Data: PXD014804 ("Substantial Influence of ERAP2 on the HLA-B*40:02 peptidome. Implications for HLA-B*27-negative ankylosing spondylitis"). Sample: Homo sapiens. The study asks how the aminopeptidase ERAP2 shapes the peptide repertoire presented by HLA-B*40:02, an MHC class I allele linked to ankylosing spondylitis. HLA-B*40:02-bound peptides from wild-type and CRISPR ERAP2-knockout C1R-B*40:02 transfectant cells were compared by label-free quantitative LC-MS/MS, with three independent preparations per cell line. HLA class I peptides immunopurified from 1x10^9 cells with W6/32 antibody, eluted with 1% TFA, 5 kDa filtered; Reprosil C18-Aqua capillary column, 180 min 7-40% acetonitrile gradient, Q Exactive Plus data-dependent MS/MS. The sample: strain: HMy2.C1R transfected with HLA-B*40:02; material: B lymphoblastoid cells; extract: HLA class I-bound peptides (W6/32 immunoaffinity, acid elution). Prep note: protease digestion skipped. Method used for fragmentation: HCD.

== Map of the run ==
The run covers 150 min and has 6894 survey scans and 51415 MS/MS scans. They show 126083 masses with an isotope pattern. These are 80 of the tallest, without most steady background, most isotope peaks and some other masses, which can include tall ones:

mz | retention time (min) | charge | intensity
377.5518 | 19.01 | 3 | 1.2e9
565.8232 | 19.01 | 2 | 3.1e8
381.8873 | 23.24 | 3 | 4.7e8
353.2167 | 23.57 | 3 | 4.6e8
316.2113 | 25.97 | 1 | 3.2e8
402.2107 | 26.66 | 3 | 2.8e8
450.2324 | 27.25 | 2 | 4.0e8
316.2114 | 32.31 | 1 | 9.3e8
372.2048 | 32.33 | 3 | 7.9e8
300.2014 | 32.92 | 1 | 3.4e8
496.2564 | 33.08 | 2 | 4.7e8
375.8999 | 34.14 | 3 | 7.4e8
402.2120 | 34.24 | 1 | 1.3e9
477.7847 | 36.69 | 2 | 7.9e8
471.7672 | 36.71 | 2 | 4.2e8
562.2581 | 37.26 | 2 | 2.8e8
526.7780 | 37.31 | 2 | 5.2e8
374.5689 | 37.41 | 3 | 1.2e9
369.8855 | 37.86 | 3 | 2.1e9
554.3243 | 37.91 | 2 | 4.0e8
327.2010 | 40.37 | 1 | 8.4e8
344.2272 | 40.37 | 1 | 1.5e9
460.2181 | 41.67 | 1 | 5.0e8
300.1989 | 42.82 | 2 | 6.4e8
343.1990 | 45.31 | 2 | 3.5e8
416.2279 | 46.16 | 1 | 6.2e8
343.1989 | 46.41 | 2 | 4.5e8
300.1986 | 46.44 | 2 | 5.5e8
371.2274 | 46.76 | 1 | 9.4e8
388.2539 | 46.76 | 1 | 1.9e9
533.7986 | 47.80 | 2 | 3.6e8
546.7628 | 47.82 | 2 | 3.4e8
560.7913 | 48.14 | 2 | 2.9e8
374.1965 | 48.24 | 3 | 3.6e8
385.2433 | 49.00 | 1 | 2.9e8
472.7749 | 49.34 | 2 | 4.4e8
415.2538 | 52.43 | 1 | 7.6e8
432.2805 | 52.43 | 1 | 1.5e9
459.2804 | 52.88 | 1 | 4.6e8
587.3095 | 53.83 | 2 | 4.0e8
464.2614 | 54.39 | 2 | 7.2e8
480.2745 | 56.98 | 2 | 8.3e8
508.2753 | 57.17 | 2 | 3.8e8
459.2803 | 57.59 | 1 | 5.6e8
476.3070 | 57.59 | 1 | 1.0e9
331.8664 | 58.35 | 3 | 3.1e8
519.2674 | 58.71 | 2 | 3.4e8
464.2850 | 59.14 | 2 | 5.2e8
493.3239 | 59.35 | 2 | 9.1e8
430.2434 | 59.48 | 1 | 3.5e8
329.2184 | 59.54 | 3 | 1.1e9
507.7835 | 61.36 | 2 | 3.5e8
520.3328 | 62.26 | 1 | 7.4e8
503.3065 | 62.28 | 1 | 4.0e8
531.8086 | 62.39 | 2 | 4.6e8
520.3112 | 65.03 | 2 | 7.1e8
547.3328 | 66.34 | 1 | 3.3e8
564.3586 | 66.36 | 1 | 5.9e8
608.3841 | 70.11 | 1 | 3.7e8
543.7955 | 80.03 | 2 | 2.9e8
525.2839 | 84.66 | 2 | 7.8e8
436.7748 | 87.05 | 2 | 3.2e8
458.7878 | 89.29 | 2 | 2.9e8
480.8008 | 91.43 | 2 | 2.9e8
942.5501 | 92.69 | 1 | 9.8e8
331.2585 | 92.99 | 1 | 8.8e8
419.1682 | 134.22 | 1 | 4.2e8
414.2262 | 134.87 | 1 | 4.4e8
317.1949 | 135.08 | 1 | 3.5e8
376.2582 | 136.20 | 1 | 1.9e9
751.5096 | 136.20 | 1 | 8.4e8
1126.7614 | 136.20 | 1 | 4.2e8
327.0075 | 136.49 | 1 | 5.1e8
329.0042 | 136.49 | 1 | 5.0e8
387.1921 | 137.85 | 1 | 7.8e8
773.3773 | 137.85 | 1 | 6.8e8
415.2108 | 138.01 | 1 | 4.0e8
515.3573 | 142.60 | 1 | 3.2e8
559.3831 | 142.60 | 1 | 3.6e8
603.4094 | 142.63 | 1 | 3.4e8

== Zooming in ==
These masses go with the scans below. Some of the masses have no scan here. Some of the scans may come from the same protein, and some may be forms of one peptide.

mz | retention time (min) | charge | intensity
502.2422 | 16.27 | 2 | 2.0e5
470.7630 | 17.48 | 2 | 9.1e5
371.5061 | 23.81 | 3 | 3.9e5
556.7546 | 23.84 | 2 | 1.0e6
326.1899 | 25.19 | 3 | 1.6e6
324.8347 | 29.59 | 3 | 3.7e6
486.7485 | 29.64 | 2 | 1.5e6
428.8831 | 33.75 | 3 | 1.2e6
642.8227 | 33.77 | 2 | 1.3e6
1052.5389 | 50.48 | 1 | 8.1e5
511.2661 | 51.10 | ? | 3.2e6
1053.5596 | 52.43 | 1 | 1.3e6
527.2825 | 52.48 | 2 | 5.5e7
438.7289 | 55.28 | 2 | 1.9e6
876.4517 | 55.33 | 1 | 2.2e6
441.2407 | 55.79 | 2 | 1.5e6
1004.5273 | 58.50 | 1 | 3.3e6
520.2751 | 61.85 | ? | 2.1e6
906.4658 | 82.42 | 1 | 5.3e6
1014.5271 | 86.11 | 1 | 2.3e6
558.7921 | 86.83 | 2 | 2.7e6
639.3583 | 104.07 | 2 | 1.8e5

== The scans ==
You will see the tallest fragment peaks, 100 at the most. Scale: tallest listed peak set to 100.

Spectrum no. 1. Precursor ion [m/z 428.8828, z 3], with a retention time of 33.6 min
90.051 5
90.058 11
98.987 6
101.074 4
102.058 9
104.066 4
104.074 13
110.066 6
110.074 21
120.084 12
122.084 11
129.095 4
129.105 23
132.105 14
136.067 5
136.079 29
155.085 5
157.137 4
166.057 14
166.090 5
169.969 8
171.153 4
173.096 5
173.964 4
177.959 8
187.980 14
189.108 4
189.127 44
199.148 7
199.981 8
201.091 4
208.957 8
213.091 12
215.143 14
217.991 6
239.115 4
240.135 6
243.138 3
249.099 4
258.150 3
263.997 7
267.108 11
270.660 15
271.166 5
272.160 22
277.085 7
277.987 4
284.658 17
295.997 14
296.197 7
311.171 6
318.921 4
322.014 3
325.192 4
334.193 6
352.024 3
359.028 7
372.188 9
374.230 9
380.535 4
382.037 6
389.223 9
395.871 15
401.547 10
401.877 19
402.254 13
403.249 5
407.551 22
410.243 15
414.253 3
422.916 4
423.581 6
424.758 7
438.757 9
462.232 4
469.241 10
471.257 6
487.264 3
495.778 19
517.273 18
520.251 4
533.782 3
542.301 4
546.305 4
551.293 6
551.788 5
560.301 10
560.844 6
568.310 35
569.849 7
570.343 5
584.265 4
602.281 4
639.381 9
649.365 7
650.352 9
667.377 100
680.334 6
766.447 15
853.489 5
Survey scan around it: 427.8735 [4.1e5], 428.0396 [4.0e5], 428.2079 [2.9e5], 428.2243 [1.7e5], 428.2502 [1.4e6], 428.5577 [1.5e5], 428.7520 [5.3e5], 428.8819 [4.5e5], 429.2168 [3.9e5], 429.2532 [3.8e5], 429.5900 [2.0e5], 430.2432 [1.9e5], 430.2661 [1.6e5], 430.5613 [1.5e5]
Fragment ions: b(2) +HE = 267.108, b(5)++ +ILR = 325.192, b(6)++ +Q = 389.223, b(7)++ +V = 438.757, b(8)++ +N = 495.778, b(9)++ +E = 560.301, y(2)-H2O = 277.085, b(2)-H2O = 249.099, b(8)-NH3++ = 487.264, b(9)-H2O++ = 551.293, b(9)-NH3++ = 551.788, a(2) = 239.115, precursor-CH4SO+++ = 407.551
Leading candidate: HEILRQVNEM(ox) [90%]
Probable second peptide in the scan: KENPVVVA (2+), giving b(3) = 372.188, b(4) = 469.241, b(5) = 568.310, b(6) = 667.377, b(7) = 766.447

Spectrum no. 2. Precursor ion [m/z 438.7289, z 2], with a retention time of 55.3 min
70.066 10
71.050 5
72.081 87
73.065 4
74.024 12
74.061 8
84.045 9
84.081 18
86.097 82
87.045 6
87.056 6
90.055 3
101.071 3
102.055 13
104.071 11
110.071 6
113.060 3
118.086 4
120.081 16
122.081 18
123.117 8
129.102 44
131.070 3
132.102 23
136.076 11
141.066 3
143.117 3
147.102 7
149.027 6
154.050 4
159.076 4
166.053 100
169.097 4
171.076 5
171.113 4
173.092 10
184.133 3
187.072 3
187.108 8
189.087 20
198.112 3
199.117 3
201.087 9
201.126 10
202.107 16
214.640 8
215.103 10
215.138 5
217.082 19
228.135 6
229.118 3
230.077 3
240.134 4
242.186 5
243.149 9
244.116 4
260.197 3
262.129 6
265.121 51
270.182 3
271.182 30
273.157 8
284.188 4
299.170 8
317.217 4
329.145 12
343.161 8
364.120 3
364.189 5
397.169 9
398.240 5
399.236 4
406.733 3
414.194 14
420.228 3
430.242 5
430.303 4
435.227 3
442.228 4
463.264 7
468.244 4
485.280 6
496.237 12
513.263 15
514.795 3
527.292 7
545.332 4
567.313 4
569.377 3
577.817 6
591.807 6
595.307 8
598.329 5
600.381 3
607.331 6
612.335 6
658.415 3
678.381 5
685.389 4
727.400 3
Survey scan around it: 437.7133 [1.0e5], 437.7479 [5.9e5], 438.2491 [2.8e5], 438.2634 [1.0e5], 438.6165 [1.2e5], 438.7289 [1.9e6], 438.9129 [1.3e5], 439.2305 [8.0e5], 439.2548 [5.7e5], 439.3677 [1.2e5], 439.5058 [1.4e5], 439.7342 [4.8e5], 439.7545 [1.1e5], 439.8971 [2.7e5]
Fragment ions: y(1) +M(ox) = 166.053, y(2) +V = 265.121, y(3) +V = 364.189, y(4) +A = 435.227, b(2) +VD = 215.103, b(3) +N = 329.145, b(4) +L = 442.228, b(5) +A = 513.263, b(6) +V = 612.335, y(1)-CH4SO = 102.055, b(5)-NH3 = 496.237, b(6)-NH3 = 595.307, a(2) = 187.108, int(AVV) = 270.182, int(NLA) = 299.170, int(DNL) = 343.161, int(NLAV) = 398.240, immonium V = 72.081, immonium L/I = 86.097, immonium N = 87.056
Leading candidate: VDNLAVVM(ox) [99%]

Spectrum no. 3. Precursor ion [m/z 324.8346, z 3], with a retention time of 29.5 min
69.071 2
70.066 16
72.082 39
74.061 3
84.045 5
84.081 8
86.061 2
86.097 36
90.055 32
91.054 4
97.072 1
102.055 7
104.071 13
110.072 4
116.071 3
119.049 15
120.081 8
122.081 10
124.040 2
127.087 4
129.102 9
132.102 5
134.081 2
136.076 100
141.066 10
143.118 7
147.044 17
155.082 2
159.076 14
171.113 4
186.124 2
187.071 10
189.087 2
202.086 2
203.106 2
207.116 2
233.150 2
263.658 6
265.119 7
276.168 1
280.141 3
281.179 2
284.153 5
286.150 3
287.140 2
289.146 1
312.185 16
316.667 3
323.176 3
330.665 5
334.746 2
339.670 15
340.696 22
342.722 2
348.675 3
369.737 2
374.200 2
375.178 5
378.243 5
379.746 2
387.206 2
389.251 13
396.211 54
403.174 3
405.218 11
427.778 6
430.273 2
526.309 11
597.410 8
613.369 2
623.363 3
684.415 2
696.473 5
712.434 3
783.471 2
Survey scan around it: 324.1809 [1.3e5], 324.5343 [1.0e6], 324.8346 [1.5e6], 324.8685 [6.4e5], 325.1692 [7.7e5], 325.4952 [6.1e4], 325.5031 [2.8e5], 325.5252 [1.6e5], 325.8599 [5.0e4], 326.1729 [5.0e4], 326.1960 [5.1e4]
Fragment ions: y(1) +L = 132.102, y(2) +T = 233.150, y(3) +R = 389.251, y(4) +H = 526.309, y(4)++ = 263.658, y(5) +P = 623.363, y(5)++ = 312.185, y(6)++ +G = 340.696, y(7)++ +E = 405.218, y(3)-H2O++ = 186.124, y(7)-H2O++ = 396.211, a(2) = 265.119, int(GP-CO) = 127.087, int(GP) = 155.082, int(EG-CO) = 159.076, int(EG) = 187.071, immonium P = 70.066, immonium T = 74.061, immonium E-H2O = 84.045, immonium L/I = 86.097, immonium E = 102.055, immonium H = 110.072, immonium Y = 136.076
Leading candidate: YEGPHRTL [99%]

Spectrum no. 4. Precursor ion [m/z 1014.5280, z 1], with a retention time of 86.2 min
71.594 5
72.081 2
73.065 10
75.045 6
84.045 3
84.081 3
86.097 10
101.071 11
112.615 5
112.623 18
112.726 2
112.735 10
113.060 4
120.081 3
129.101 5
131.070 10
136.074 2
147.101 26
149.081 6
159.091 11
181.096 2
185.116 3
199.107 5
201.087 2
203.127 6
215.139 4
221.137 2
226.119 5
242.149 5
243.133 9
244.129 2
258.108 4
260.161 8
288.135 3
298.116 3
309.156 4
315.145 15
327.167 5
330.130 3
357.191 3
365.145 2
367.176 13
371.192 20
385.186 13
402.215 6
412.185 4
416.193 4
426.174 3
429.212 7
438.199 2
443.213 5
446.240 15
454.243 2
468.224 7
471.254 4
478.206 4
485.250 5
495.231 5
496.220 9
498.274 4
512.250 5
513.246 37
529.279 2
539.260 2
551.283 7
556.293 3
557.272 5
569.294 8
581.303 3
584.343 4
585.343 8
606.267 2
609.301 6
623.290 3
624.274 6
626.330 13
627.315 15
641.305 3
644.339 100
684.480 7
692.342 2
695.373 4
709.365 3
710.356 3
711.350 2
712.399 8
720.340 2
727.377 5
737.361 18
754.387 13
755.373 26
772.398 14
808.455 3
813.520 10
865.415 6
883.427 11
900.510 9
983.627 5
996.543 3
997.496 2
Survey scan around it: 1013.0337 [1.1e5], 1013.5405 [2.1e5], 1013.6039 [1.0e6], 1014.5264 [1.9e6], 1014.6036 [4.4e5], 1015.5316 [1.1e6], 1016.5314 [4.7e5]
Fragment ions: y(2) +QL = 260.161, y(3) +W = 446.240, y(5) +PT = 644.339, y(6) +Q = 772.398, b(2) +LE = 243.133, b(3) +Q = 371.192, b(5) +PT = 569.294, b(6) +W = 755.373, b(7) +Q = 883.427, y(2)-H2O = 242.149, y(4)-H2O = 529.279, y(5)-H2O = 626.330, y(5)-NH3 = 627.315, y(6)-H2O = 754.387, b(5)-H2O = 551.283, b(6)-H2O = 737.361, b(7)-H2O = 865.415, a(2) = 215.139, a(6) = 727.377, precursor-NH3 = 997.496, int(PT-H2O) = 181.096, int(PT) = 199.107, int(QP) = 226.119, int(EQ) = 258.108, int(TW) = 288.135, int(QPT-H2O) = 309.156, int(WQ) = 315.145, int(QPT) = 327.167, int(PTW-H2O) = 367.176, int(PTW) = 385.186, int(TWQ) = 416.193, int(QPTW) = 513.246, immonium E-H2O = 84.045, immonium L/I = 86.097, immonium Q = 101.071, immonium W = 159.091
Leading candidate: LEQPTWQL [99%]

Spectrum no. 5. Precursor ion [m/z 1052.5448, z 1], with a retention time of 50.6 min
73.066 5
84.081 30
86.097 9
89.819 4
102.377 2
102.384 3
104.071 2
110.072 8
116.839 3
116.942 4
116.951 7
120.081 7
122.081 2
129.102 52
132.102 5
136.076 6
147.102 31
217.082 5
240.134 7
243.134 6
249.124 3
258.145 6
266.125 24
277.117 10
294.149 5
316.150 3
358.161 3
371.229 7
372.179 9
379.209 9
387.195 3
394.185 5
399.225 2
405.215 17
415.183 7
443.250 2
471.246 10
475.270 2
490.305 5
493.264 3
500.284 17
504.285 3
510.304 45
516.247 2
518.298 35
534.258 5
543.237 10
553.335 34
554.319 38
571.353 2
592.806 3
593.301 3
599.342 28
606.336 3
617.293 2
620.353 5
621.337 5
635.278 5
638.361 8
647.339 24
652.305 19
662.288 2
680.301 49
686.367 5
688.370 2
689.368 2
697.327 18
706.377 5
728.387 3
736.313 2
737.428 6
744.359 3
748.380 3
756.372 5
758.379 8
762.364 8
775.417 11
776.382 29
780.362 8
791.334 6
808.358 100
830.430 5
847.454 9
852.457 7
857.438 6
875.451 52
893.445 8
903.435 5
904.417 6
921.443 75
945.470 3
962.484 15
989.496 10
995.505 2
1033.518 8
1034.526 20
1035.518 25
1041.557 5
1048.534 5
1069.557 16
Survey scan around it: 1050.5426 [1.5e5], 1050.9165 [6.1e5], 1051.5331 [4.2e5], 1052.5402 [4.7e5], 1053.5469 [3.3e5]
Fragment ions: y(1) +L = 132.102, y(4) +HQI = 510.304, y(5) +Q = 638.361, y(6) +V = 737.428, y(7) +D = 852.457, b(4) = 415.183, b(5) +Q = 543.237, b(6) +H = 680.301, b(7) +Q = 808.358, b(8) +I = 921.443, y(5)-NH3 = 621.337, b(6)-H2O = 662.288, b(7)-NH3 = 791.334, b(8)-H2O = 903.435, b(8)-NH3 = 904.417, a(6) = 652.305, a(7) = 780.362, a(8) = 893.445, precursor-H2O = 1034.526, precursor-NH3 = 1035.518, int(HQI) = 379.209, int(QHQ) = 394.185, immonium L/I = 86.097, immonium H = 110.072
Leading candidate: AEDVQHQIL [90%]

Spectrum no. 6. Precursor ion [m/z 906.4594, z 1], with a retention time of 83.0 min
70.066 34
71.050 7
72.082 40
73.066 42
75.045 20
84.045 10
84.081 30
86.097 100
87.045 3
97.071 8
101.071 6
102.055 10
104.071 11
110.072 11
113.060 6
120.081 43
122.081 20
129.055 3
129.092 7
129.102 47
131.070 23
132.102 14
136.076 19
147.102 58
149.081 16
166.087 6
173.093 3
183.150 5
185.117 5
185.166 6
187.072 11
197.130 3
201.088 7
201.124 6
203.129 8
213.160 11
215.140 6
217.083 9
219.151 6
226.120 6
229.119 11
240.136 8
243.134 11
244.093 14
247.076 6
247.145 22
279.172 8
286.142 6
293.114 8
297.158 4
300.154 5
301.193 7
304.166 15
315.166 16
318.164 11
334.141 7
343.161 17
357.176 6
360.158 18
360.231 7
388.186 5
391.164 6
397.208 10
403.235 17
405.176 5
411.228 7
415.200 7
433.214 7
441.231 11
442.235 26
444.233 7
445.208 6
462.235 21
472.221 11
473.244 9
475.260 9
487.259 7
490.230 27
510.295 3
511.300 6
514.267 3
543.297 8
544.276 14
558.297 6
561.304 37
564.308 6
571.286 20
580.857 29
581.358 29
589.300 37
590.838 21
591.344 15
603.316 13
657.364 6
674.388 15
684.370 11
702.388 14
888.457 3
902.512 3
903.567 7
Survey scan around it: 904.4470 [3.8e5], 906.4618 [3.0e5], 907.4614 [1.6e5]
Fragment ions: y(3) +IDA = 318.164, y(5) +FV = 564.308, b(2) +GE = 187.072, b(3) +G = 244.093, b(4) +V = 343.161, b(5) +F = 490.230, b(6) +V = 589.300, b(7) +I = 702.388, y(3)-H2O = 300.154, b(5)-H2O = 472.221, b(6)-H2O = 571.286, b(7)-H2O = 684.370, a(4) = 315.166, a(5) = 462.235, a(6) = 561.304, a(7) = 674.388, precursor-H2O = 888.457, int(EGV) = 286.142, int(GVF) = 304.166, int(FVI) = 360.231, int(GVFV) = 403.235, int(FVID) = 475.260, immonium V = 72.082, immonium E-H2O = 84.045, immonium L/I = 86.097, immonium E = 102.055, immonium F = 120.081
Leading candidate: GEGVFVIDA [98%]

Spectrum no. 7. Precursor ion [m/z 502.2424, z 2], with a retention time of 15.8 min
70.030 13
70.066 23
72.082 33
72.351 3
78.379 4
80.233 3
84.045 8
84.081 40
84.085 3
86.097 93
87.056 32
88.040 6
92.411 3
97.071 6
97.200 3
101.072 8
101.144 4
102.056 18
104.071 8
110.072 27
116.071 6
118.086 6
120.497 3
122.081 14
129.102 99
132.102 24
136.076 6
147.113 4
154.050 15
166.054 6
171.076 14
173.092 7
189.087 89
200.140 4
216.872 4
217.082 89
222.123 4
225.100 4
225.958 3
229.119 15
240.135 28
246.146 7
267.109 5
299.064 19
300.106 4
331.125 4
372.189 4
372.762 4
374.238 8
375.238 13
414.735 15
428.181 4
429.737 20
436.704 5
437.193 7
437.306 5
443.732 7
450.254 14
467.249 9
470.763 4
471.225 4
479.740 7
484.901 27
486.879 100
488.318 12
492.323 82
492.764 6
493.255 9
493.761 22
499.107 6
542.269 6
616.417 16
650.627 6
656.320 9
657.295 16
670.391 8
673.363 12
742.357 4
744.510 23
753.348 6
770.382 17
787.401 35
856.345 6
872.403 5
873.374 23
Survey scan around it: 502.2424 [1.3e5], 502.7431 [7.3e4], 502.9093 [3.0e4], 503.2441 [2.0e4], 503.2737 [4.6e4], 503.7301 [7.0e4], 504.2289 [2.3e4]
Fragment ions: y(1) +L = 132.102, y(2) +N = 246.146, y(3) +K = 374.238, y(6) +GNQ = 673.363, y(7) +N = 787.401, b(2) +SE = 217.082, b(3) +N = 331.125, b(8) = 872.403, b(8)++ = 436.704, y(2)-NH3 = 229.119, y(7)-NH3 = 770.382, b(8)-NH3++ = 428.181, a(2) = 189.087, immonium E-H2O = 84.045, immonium K-NH3 = 84.081, immonium L/I = 86.097, immonium N = 87.056, immonium Q = 101.072, immonium E = 102.056
Leading candidate: SENGNQKNL [98%]

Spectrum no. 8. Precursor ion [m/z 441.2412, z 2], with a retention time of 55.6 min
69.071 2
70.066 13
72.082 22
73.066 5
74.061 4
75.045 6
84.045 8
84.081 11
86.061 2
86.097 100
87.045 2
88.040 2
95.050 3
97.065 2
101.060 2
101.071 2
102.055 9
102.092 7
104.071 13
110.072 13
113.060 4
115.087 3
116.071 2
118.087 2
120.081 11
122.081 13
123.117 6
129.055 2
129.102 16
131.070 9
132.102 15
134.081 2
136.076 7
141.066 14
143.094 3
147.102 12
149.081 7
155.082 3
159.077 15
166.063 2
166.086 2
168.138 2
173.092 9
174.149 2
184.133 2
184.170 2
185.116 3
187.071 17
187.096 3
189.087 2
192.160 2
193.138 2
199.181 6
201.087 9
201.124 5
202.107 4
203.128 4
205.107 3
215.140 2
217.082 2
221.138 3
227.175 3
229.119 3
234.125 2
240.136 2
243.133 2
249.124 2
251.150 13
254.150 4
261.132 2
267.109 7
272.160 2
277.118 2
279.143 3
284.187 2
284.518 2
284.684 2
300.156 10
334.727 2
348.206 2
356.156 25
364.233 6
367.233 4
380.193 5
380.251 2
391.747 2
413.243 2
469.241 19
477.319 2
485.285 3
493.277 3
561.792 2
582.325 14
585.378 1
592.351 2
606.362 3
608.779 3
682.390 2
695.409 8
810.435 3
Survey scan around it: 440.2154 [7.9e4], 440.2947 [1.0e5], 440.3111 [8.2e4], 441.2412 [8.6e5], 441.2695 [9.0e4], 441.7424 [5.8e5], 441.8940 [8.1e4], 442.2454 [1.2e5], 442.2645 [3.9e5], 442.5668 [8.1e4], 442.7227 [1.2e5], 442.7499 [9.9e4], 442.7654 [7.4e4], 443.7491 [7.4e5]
Fragment ions: y(1) +I = 132.102, y(4) +AHE = 469.241, y(5) +L = 582.325, y(6) +I = 695.409, y(6)++ = 348.206, y(7) +D = 810.435, b(2) +AD = 187.071, b(3) +I = 300.156, b(4) +L = 413.243, y(2)-H2O = 243.133, y(3)-H2O = 380.193, a(2) = 159.077, a(3) = 272.160, immonium E-H2O = 84.045, immonium L/I = 86.097, immonium D = 88.040, immonium E = 102.055, immonium H = 110.072
Leading candidate: ADILAHEI [65%]; or ADLLIHEA [20%]

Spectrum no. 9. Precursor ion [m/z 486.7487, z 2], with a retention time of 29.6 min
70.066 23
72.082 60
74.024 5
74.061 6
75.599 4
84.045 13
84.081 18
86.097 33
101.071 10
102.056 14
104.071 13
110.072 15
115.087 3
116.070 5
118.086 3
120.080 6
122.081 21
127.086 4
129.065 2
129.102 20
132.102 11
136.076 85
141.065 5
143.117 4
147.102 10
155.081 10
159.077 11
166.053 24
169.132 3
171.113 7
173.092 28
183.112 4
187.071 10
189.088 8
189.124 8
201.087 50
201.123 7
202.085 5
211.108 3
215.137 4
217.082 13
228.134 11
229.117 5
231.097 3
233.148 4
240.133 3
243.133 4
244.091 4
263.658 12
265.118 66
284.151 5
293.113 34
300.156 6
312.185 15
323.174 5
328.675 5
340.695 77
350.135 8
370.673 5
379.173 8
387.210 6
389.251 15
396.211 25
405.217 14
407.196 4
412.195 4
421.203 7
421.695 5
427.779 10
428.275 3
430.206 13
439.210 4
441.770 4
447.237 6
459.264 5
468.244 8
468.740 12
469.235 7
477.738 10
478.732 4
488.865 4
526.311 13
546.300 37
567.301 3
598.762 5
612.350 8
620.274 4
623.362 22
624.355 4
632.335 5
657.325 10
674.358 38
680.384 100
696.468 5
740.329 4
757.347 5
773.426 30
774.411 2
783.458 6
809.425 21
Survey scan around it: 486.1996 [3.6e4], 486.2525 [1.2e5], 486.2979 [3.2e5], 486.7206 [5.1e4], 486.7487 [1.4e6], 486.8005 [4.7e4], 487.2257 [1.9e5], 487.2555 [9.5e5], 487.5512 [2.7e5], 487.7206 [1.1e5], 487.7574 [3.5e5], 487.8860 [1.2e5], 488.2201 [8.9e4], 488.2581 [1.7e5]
The same neutral mass as scan 3, at another charge and at about the same time. The peaks in common include that scan's y(2), y(3), y(4), y(4)++, y(5), y(5)++, y(6)++ and y(7)++.
Fragment ions: y(1) +L = 132.102, y(2) +T = 233.148, y(3) +R = 389.251, y(4) +H = 526.311, y(4)++ = 263.658, y(5) +P = 623.362, y(5)++ = 312.185, y(6) +G = 680.384, y(6)++ = 340.695, y(7) +E = 809.425, y(7)++ = 405.217, b(2) +YE = 293.113, b(3) +G = 350.135, b(6)++ +PHR = 370.673, b(7)++ +T = 421.203, y(2)-H2O = 215.137, y(7)-H2O++ = 396.211, b(7)-H2O++ = 412.195, a(2) = 265.118, int(GP-CO) = 127.086, int(GP) = 155.081, int(EG-CO) = 159.077, int(EG) = 187.071, immonium P = 70.066, immonium T = 74.061, immonium E-H2O = 84.045, immonium L/I = 86.097, immonium E = 102.056, immonium H = 110.072, immonium Y = 136.076
Leading candidate: YEGPHRTL [99%]

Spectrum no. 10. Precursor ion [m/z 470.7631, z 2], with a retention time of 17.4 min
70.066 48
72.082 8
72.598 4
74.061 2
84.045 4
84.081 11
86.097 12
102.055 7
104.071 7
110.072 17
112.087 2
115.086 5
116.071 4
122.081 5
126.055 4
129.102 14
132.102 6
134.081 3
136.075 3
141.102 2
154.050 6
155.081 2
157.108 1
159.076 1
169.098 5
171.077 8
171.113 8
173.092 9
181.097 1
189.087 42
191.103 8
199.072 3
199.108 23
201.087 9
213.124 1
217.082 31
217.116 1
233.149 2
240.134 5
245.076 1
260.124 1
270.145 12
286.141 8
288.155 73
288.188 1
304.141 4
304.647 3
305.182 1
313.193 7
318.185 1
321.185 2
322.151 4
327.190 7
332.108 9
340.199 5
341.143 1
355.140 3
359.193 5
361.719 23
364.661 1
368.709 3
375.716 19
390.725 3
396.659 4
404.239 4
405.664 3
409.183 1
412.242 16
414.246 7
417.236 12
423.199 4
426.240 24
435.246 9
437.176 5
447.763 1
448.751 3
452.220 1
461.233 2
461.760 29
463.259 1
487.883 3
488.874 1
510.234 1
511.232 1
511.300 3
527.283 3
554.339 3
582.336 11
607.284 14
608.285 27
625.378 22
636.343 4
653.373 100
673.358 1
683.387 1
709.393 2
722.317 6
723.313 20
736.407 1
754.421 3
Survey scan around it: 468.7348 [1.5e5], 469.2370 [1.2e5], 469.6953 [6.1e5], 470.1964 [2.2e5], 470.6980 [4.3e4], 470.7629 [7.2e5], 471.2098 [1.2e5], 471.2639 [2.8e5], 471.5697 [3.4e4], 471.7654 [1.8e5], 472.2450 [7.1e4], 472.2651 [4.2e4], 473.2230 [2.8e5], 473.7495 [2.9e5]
Fragment ions: y(2) +TA = 191.103, y(3) +P = 288.155, y(4) +A = 359.193, y(6) +PA = 527.283, b(3) +REK = 414.246, b(4) +P = 511.300, b(5) +A = 582.336, b(6) +A = 653.373, b(6)++ = 327.190, b(7)++ +P = 375.716, b(8)++ +T = 426.240, y(2)-H2O = 173.092, y(3)-H2O = 270.145, b(6)-NH3 = 636.343, b(6)-H2O++ = 318.185, b(8)-H2O++ = 417.236, a(5) = 554.339, a(6) = 625.378, precursor-H2O++ = 461.760, int(PA-CO) = 141.102, int(PA) = 169.098, int(PT-CO) = 171.113, int(PT-H2O) = 181.097, int(PT) = 199.108, int(PAA) = 240.134, immonium P = 70.066, immonium T = 74.061, immonium E-H2O = 84.045, immonium K-NH3 = 84.081, immonium E = 102.055, immonium R-NH3 = 112.087
Leading candidate: REKPAAPTA [99%]

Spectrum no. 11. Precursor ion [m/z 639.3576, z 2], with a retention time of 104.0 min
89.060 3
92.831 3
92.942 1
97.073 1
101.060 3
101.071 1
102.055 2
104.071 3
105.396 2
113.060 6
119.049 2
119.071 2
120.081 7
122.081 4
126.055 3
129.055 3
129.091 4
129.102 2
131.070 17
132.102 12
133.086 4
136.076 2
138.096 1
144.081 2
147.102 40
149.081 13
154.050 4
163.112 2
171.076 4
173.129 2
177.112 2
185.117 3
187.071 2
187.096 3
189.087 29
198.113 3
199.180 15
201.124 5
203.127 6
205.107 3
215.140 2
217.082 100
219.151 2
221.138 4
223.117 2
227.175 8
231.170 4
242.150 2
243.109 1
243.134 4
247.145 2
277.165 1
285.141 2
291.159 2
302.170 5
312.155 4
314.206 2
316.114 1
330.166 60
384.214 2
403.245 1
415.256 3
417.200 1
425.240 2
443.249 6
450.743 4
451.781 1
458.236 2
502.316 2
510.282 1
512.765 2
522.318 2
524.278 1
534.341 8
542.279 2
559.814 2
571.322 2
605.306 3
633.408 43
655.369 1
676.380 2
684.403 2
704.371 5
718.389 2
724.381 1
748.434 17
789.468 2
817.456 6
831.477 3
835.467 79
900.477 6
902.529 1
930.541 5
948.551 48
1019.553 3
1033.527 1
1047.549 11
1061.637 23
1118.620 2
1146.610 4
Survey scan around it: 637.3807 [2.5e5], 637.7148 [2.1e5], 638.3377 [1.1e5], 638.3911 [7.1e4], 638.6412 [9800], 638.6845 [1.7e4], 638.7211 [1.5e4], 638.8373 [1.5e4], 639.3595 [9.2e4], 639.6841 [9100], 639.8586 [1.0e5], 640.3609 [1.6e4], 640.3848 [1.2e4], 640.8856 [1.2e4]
Fragment ions: y(1) +L = 132.102, y(2) +V = 231.170, y(4) +RF = 534.341, y(5) +V = 633.408, y(6) +D = 748.434, y(7) +S = 835.467, y(8) +L = 948.551, y(9) +L = 1061.637, b(2) +SE = 217.082, b(3) +L = 330.166, b(4) +L = 443.249, b(8) = 900.477, b(8)++ = 450.743, b(9) +F = 1047.549, b(9)++ = 524.278, b(10) +V = 1146.610, y(7)-H2O = 817.456, y(8)-H2O = 930.541, y(9)-H2O++ = 522.318, b(3)-H2O = 312.155, b(4)-H2O = 425.240, a(2) = 189.087, a(3) = 302.170, a(4) = 415.256, a(9) = 1019.553, a(10) = 1118.620, int(LS-CO) = 173.129, int(LL-CO) = 199.180, int(LS) = 201.124, int(EL-CO) = 215.140, int(FV-CO) = 219.151, int(LL) = 227.175, int(EL) = 243.134, int(FV) = 247.145, int(LLS) = 314.206, int(VRF) = 403.245, int(SDVR) = 458.236, int(VRFV) = 502.316, immonium E = 102.055, immonium F = 120.081
Leading candidate: SELLSDVRFVL [99%]

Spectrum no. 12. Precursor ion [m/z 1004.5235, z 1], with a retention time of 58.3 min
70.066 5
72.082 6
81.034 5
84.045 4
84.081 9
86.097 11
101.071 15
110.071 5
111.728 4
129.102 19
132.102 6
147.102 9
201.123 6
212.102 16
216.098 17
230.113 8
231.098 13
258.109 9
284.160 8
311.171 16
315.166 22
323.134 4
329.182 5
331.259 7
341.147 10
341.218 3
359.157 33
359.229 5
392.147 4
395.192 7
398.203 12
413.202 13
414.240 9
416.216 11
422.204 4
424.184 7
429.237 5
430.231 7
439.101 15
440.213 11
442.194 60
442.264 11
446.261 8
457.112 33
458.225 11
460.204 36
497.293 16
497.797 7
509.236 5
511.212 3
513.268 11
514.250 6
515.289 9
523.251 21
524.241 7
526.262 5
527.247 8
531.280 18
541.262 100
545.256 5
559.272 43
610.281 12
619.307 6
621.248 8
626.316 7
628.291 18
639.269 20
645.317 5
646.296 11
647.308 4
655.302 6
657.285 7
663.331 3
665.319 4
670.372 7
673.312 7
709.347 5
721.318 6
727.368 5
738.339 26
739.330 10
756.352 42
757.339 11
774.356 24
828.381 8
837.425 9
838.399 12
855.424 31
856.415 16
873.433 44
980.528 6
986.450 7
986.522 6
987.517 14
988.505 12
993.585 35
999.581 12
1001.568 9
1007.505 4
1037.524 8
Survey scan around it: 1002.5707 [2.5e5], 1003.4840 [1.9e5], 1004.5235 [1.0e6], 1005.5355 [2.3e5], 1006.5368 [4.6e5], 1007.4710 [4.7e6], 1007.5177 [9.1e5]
Fragment ions: y(1) +L = 132.102, y(3) +QV = 359.229, y(4) +S = 446.261, b(2) +TE = 231.098, b(3) +Q = 359.157, b(4) +T = 460.204, b(5) +V = 559.272, b(7) +SQ = 774.356, b(8) +V = 873.433, y(3)-H2O = 341.218, y(4)-NH3 = 429.237, b(4)-H2O = 442.194, b(5)-H2O = 541.262, b(6)-H2O = 628.291, b(7)-H2O = 756.352, b(7)-NH3 = 757.339, b(8)-H2O = 855.424, a(5) = 531.280, precursor-H2O = 986.522, int(TV) = 201.123, int(QT-H2O) = 212.102, int(SQ) = 216.098, int(QT) = 230.113, int(EQ) = 258.109, int(QTV-H2O) = 311.171, int(VSQ) = 315.166, int(QTV) = 329.182, int(QTVS) = 416.216, int(EQTV) = 458.225, immonium V = 72.082, immonium E-H2O = 84.045, immonium L/I = 86.097, immonium Q = 101.071
Leading candidate: TEQTVSQVL [99%]

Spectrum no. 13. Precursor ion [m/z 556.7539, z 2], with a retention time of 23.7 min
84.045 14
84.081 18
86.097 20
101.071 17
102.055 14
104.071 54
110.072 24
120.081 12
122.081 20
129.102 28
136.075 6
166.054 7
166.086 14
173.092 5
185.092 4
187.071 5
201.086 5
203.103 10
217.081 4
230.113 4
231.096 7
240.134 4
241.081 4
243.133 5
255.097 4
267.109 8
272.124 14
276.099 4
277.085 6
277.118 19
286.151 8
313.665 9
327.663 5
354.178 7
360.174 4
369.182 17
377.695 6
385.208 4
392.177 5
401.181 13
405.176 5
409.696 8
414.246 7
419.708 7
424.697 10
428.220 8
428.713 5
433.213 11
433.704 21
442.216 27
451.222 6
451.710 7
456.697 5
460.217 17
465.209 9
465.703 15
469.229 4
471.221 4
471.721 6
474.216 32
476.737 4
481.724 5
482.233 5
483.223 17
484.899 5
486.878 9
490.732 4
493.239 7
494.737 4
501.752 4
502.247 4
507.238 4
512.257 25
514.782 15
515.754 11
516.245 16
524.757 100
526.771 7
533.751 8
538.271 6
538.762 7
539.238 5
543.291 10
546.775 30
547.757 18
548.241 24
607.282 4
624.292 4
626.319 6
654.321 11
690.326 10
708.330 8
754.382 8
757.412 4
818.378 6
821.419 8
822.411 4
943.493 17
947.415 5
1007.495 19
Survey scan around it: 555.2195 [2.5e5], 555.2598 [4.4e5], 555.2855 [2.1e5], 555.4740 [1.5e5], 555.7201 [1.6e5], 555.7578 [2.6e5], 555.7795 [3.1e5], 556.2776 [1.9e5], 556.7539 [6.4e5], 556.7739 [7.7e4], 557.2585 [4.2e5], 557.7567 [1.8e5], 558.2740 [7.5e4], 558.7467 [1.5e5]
Fragment ions: y(1) +F = 166.086, b(2) +RE = 286.151, b(3) +K = 414.246, b(4) +E = 543.291, b(5) +M(ox) = 690.326, b(6) +Q = 818.378, b(6)++ = 409.696, b(7) +E = 947.415, b(7)++ = 474.216, y(2)-H2O = 277.118, y(3)-H2O = 405.176, b(6)-CH4SO = 754.382, b(6)-NH3++ = 401.181, b(7)-H2O++ = 465.209, b(7)-NH3++ = 465.703, precursor-CH4SO++ = 524.757, precursor-H2O++ = 547.757, precursor-NH3++ = 548.241, immonium E-H2O = 84.045, immonium K-NH3 = 84.081, immonium Q = 101.071, immonium E = 102.055, immonium F = 120.081
Leading candidate: REKEM(ox)QEF [99%]

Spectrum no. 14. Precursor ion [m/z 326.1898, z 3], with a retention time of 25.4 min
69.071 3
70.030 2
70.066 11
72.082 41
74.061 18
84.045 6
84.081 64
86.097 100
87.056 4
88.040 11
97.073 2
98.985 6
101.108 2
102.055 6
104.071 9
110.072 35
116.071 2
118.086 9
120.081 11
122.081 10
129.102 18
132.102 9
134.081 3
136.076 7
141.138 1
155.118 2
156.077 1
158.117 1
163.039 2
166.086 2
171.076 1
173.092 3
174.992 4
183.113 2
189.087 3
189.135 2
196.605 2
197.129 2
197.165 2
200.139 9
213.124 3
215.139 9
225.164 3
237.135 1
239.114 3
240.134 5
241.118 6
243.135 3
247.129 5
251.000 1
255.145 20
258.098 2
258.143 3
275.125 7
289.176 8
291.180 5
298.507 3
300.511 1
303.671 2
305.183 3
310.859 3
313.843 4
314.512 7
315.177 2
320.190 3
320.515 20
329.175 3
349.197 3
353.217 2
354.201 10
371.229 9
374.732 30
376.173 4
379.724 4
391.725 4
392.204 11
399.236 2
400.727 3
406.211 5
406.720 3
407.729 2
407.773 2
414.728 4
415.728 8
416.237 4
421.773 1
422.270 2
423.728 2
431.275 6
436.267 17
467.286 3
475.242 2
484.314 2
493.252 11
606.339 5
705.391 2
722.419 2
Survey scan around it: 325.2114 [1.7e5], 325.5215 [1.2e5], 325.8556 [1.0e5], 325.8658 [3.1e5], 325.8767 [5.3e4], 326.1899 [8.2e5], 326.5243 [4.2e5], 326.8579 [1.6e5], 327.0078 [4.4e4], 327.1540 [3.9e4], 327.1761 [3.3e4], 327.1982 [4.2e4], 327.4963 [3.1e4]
Fragment ions: y(1) +V = 118.086, y(2) +H = 255.145, y(3) +H = 392.204, y(3)++ = 196.605, y(4) +T = 493.252, y(4)++ = 247.129, y(5) +L = 606.339, y(5)++ = 303.671, b(2) +KE = 258.143, b(3) +L = 371.229, b(4) +L = 484.314, b(6) +TH = 722.419, y(2)-H2O = 237.135, y(4)-H2O = 475.242, y(7)-H2O++ = 415.728, b(2)-H2O = 240.134, b(2)-NH3 = 241.118, b(3)-H2O = 353.217, b(3)-NH3 = 354.201, b(4)-NH3 = 467.286, b(6)-NH3 = 705.391, a(1) = 101.108, precursor-H2O+++ = 320.190, precursor-NH3+++ = 320.515, int(LT-H2O) = 197.129, int(LT) = 215.139, int(TH) = 239.114, int(EL) = 243.135, int(HH) = 275.125, int(THH) = 376.173, immonium V = 72.082, immonium T = 74.061, immonium E-H2O = 84.045, immonium K-NH3 = 84.081, immonium L/I = 86.097, immonium E = 102.055, immonium H = 110.072
Leading candidate: KELLTHHV [99%]

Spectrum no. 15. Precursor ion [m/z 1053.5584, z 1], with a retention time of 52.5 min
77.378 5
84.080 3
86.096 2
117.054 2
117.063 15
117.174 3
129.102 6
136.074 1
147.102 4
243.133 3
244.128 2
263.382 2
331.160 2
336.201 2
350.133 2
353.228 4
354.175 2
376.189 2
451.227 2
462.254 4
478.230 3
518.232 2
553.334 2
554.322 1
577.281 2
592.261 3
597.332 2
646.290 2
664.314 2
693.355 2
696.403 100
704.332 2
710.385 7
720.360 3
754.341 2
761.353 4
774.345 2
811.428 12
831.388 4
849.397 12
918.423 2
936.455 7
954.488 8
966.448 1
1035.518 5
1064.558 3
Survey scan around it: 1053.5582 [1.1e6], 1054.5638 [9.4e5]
Fragment ions: y(6) = 696.403, y(7) +D = 811.428, b(2) +IE = 243.133, b(6) = 710.385, b(6)-NH3 = 693.355, int(PVR) = 353.228, immonium L/I = 86.096
Leading candidate: IEDPVRPEV [90%]
Probable second peptide in the scan: IEFSDKESV (1+), giving y(4) = 462.254, y(5) = 577.281, b(5) = 592.261, y(6) = 664.314, b(6) = 720.360, b(7) = 849.397

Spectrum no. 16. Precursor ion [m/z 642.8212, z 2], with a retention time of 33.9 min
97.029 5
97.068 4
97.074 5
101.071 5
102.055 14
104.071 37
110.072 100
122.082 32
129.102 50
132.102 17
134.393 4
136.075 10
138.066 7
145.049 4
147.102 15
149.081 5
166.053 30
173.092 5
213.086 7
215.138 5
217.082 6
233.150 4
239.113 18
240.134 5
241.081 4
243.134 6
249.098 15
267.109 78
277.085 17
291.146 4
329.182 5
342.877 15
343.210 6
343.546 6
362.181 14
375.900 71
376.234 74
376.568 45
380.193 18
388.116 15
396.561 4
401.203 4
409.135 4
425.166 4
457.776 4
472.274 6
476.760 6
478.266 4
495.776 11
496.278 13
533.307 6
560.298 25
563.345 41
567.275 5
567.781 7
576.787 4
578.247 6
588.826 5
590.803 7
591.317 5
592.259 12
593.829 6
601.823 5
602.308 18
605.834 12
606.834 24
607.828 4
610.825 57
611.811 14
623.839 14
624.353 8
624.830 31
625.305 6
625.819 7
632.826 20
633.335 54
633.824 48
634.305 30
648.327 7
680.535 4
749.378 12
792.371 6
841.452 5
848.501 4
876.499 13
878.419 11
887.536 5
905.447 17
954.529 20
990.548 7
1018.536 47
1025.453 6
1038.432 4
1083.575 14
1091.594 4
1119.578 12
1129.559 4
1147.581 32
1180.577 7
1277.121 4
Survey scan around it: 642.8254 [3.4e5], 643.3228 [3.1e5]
Same neutral mass as scan 1, in a different charge state and at about the same time. Shared peaks include scan 1's b(2), b(8)++ and b(9)++.
Fragment ions: y(1) +M(ox) = 166.053, y(3) +NE = 409.135, y(6) +RQV = 792.371, y(7) +L = 905.447, y(8) +I = 1018.536, y(9) +E = 1147.581, b(2) +HE = 267.109, b(3) +I = 380.193, b(7) = 876.499, b(8) +N = 990.548, b(8)++ = 495.776, b(9) +E = 1119.578, b(9)++ = 560.298, y(2)-H2O = 277.085, y(7)-CH4SO = 841.452, y(9)-CH4SO = 1083.575, y(9)-H2O = 1129.559, b(2)-H2O = 249.098, b(3)-H2O = 362.181, a(2) = 239.113, a(9) = 1091.594, precursor-CH4SO++ = 610.825, precursor-H2O++ = 633.824, precursor-NH3++ = 634.305, immonium Q = 101.071, immonium E = 102.055, immonium H = 110.072, b(8)++ M+1 = 496.278
Leading candidate: HEILRQVNEM(ox) [99%]

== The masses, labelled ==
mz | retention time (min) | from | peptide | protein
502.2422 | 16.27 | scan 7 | SENGNQKNL | HMMR
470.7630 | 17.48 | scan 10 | REKPAAPTA | PPP1R15B
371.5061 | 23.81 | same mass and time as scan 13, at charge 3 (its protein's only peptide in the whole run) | REKEM(ox)QEF | HIRIP3 (rests on one peptide)
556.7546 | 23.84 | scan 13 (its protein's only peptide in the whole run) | REKEM(ox)QEF | HIRIP3 (rests on one peptide)
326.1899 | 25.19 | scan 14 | KELLTHHV | GTF2H2
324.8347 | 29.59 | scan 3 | YEGPHRTL | DDN
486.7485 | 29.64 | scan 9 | YEGPHRTL | DDN
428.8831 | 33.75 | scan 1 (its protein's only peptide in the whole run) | HEILRQVNEM(ox) | LMAN1 (rests on one peptide)
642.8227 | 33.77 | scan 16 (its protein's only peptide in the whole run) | HEILRQVNEM(ox) | LMAN1 (rests on one peptide)
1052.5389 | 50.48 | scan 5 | AEDVQHQIL | HMMR
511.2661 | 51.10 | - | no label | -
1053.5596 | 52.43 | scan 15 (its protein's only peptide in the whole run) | IEDPVRPEV | ATP2B3 (or a close relative) (rests on one peptide)
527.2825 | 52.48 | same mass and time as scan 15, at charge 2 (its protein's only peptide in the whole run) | IEDPVRPEV | ATP2B3 (or a close relative) (rests on one peptide)
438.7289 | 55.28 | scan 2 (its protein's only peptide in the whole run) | VDNLAVVM(ox) | SESN2 (rests on one peptide)
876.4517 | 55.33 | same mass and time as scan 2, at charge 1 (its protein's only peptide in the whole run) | VDNLAVVM(ox) | SESN2 (rests on one peptide)
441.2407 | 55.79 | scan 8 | ADILAHEI (uncertain) | -
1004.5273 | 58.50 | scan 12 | TEQTVSQVL | COPZ1
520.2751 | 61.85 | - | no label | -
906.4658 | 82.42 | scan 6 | GEGVFVIDA | DDN
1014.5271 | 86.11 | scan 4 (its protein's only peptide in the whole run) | LEQPTWQL | CNPPD1 (rests on one peptide)
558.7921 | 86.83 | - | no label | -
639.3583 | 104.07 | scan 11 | SELLSDVRFVL | BTBD1

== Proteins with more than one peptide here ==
- Scans 3, 6 and 9: 2 peptides of Dendrin (DDN, O94850). These scans cover residues 233-240 and 449-457 of its 711 residues.
- Scans 5 and 7: 2 peptides of Hyaluronan mediated motility receptor (HMMR, O75330). These scans cover residues 155-163 and 491-499 of its 724 residues.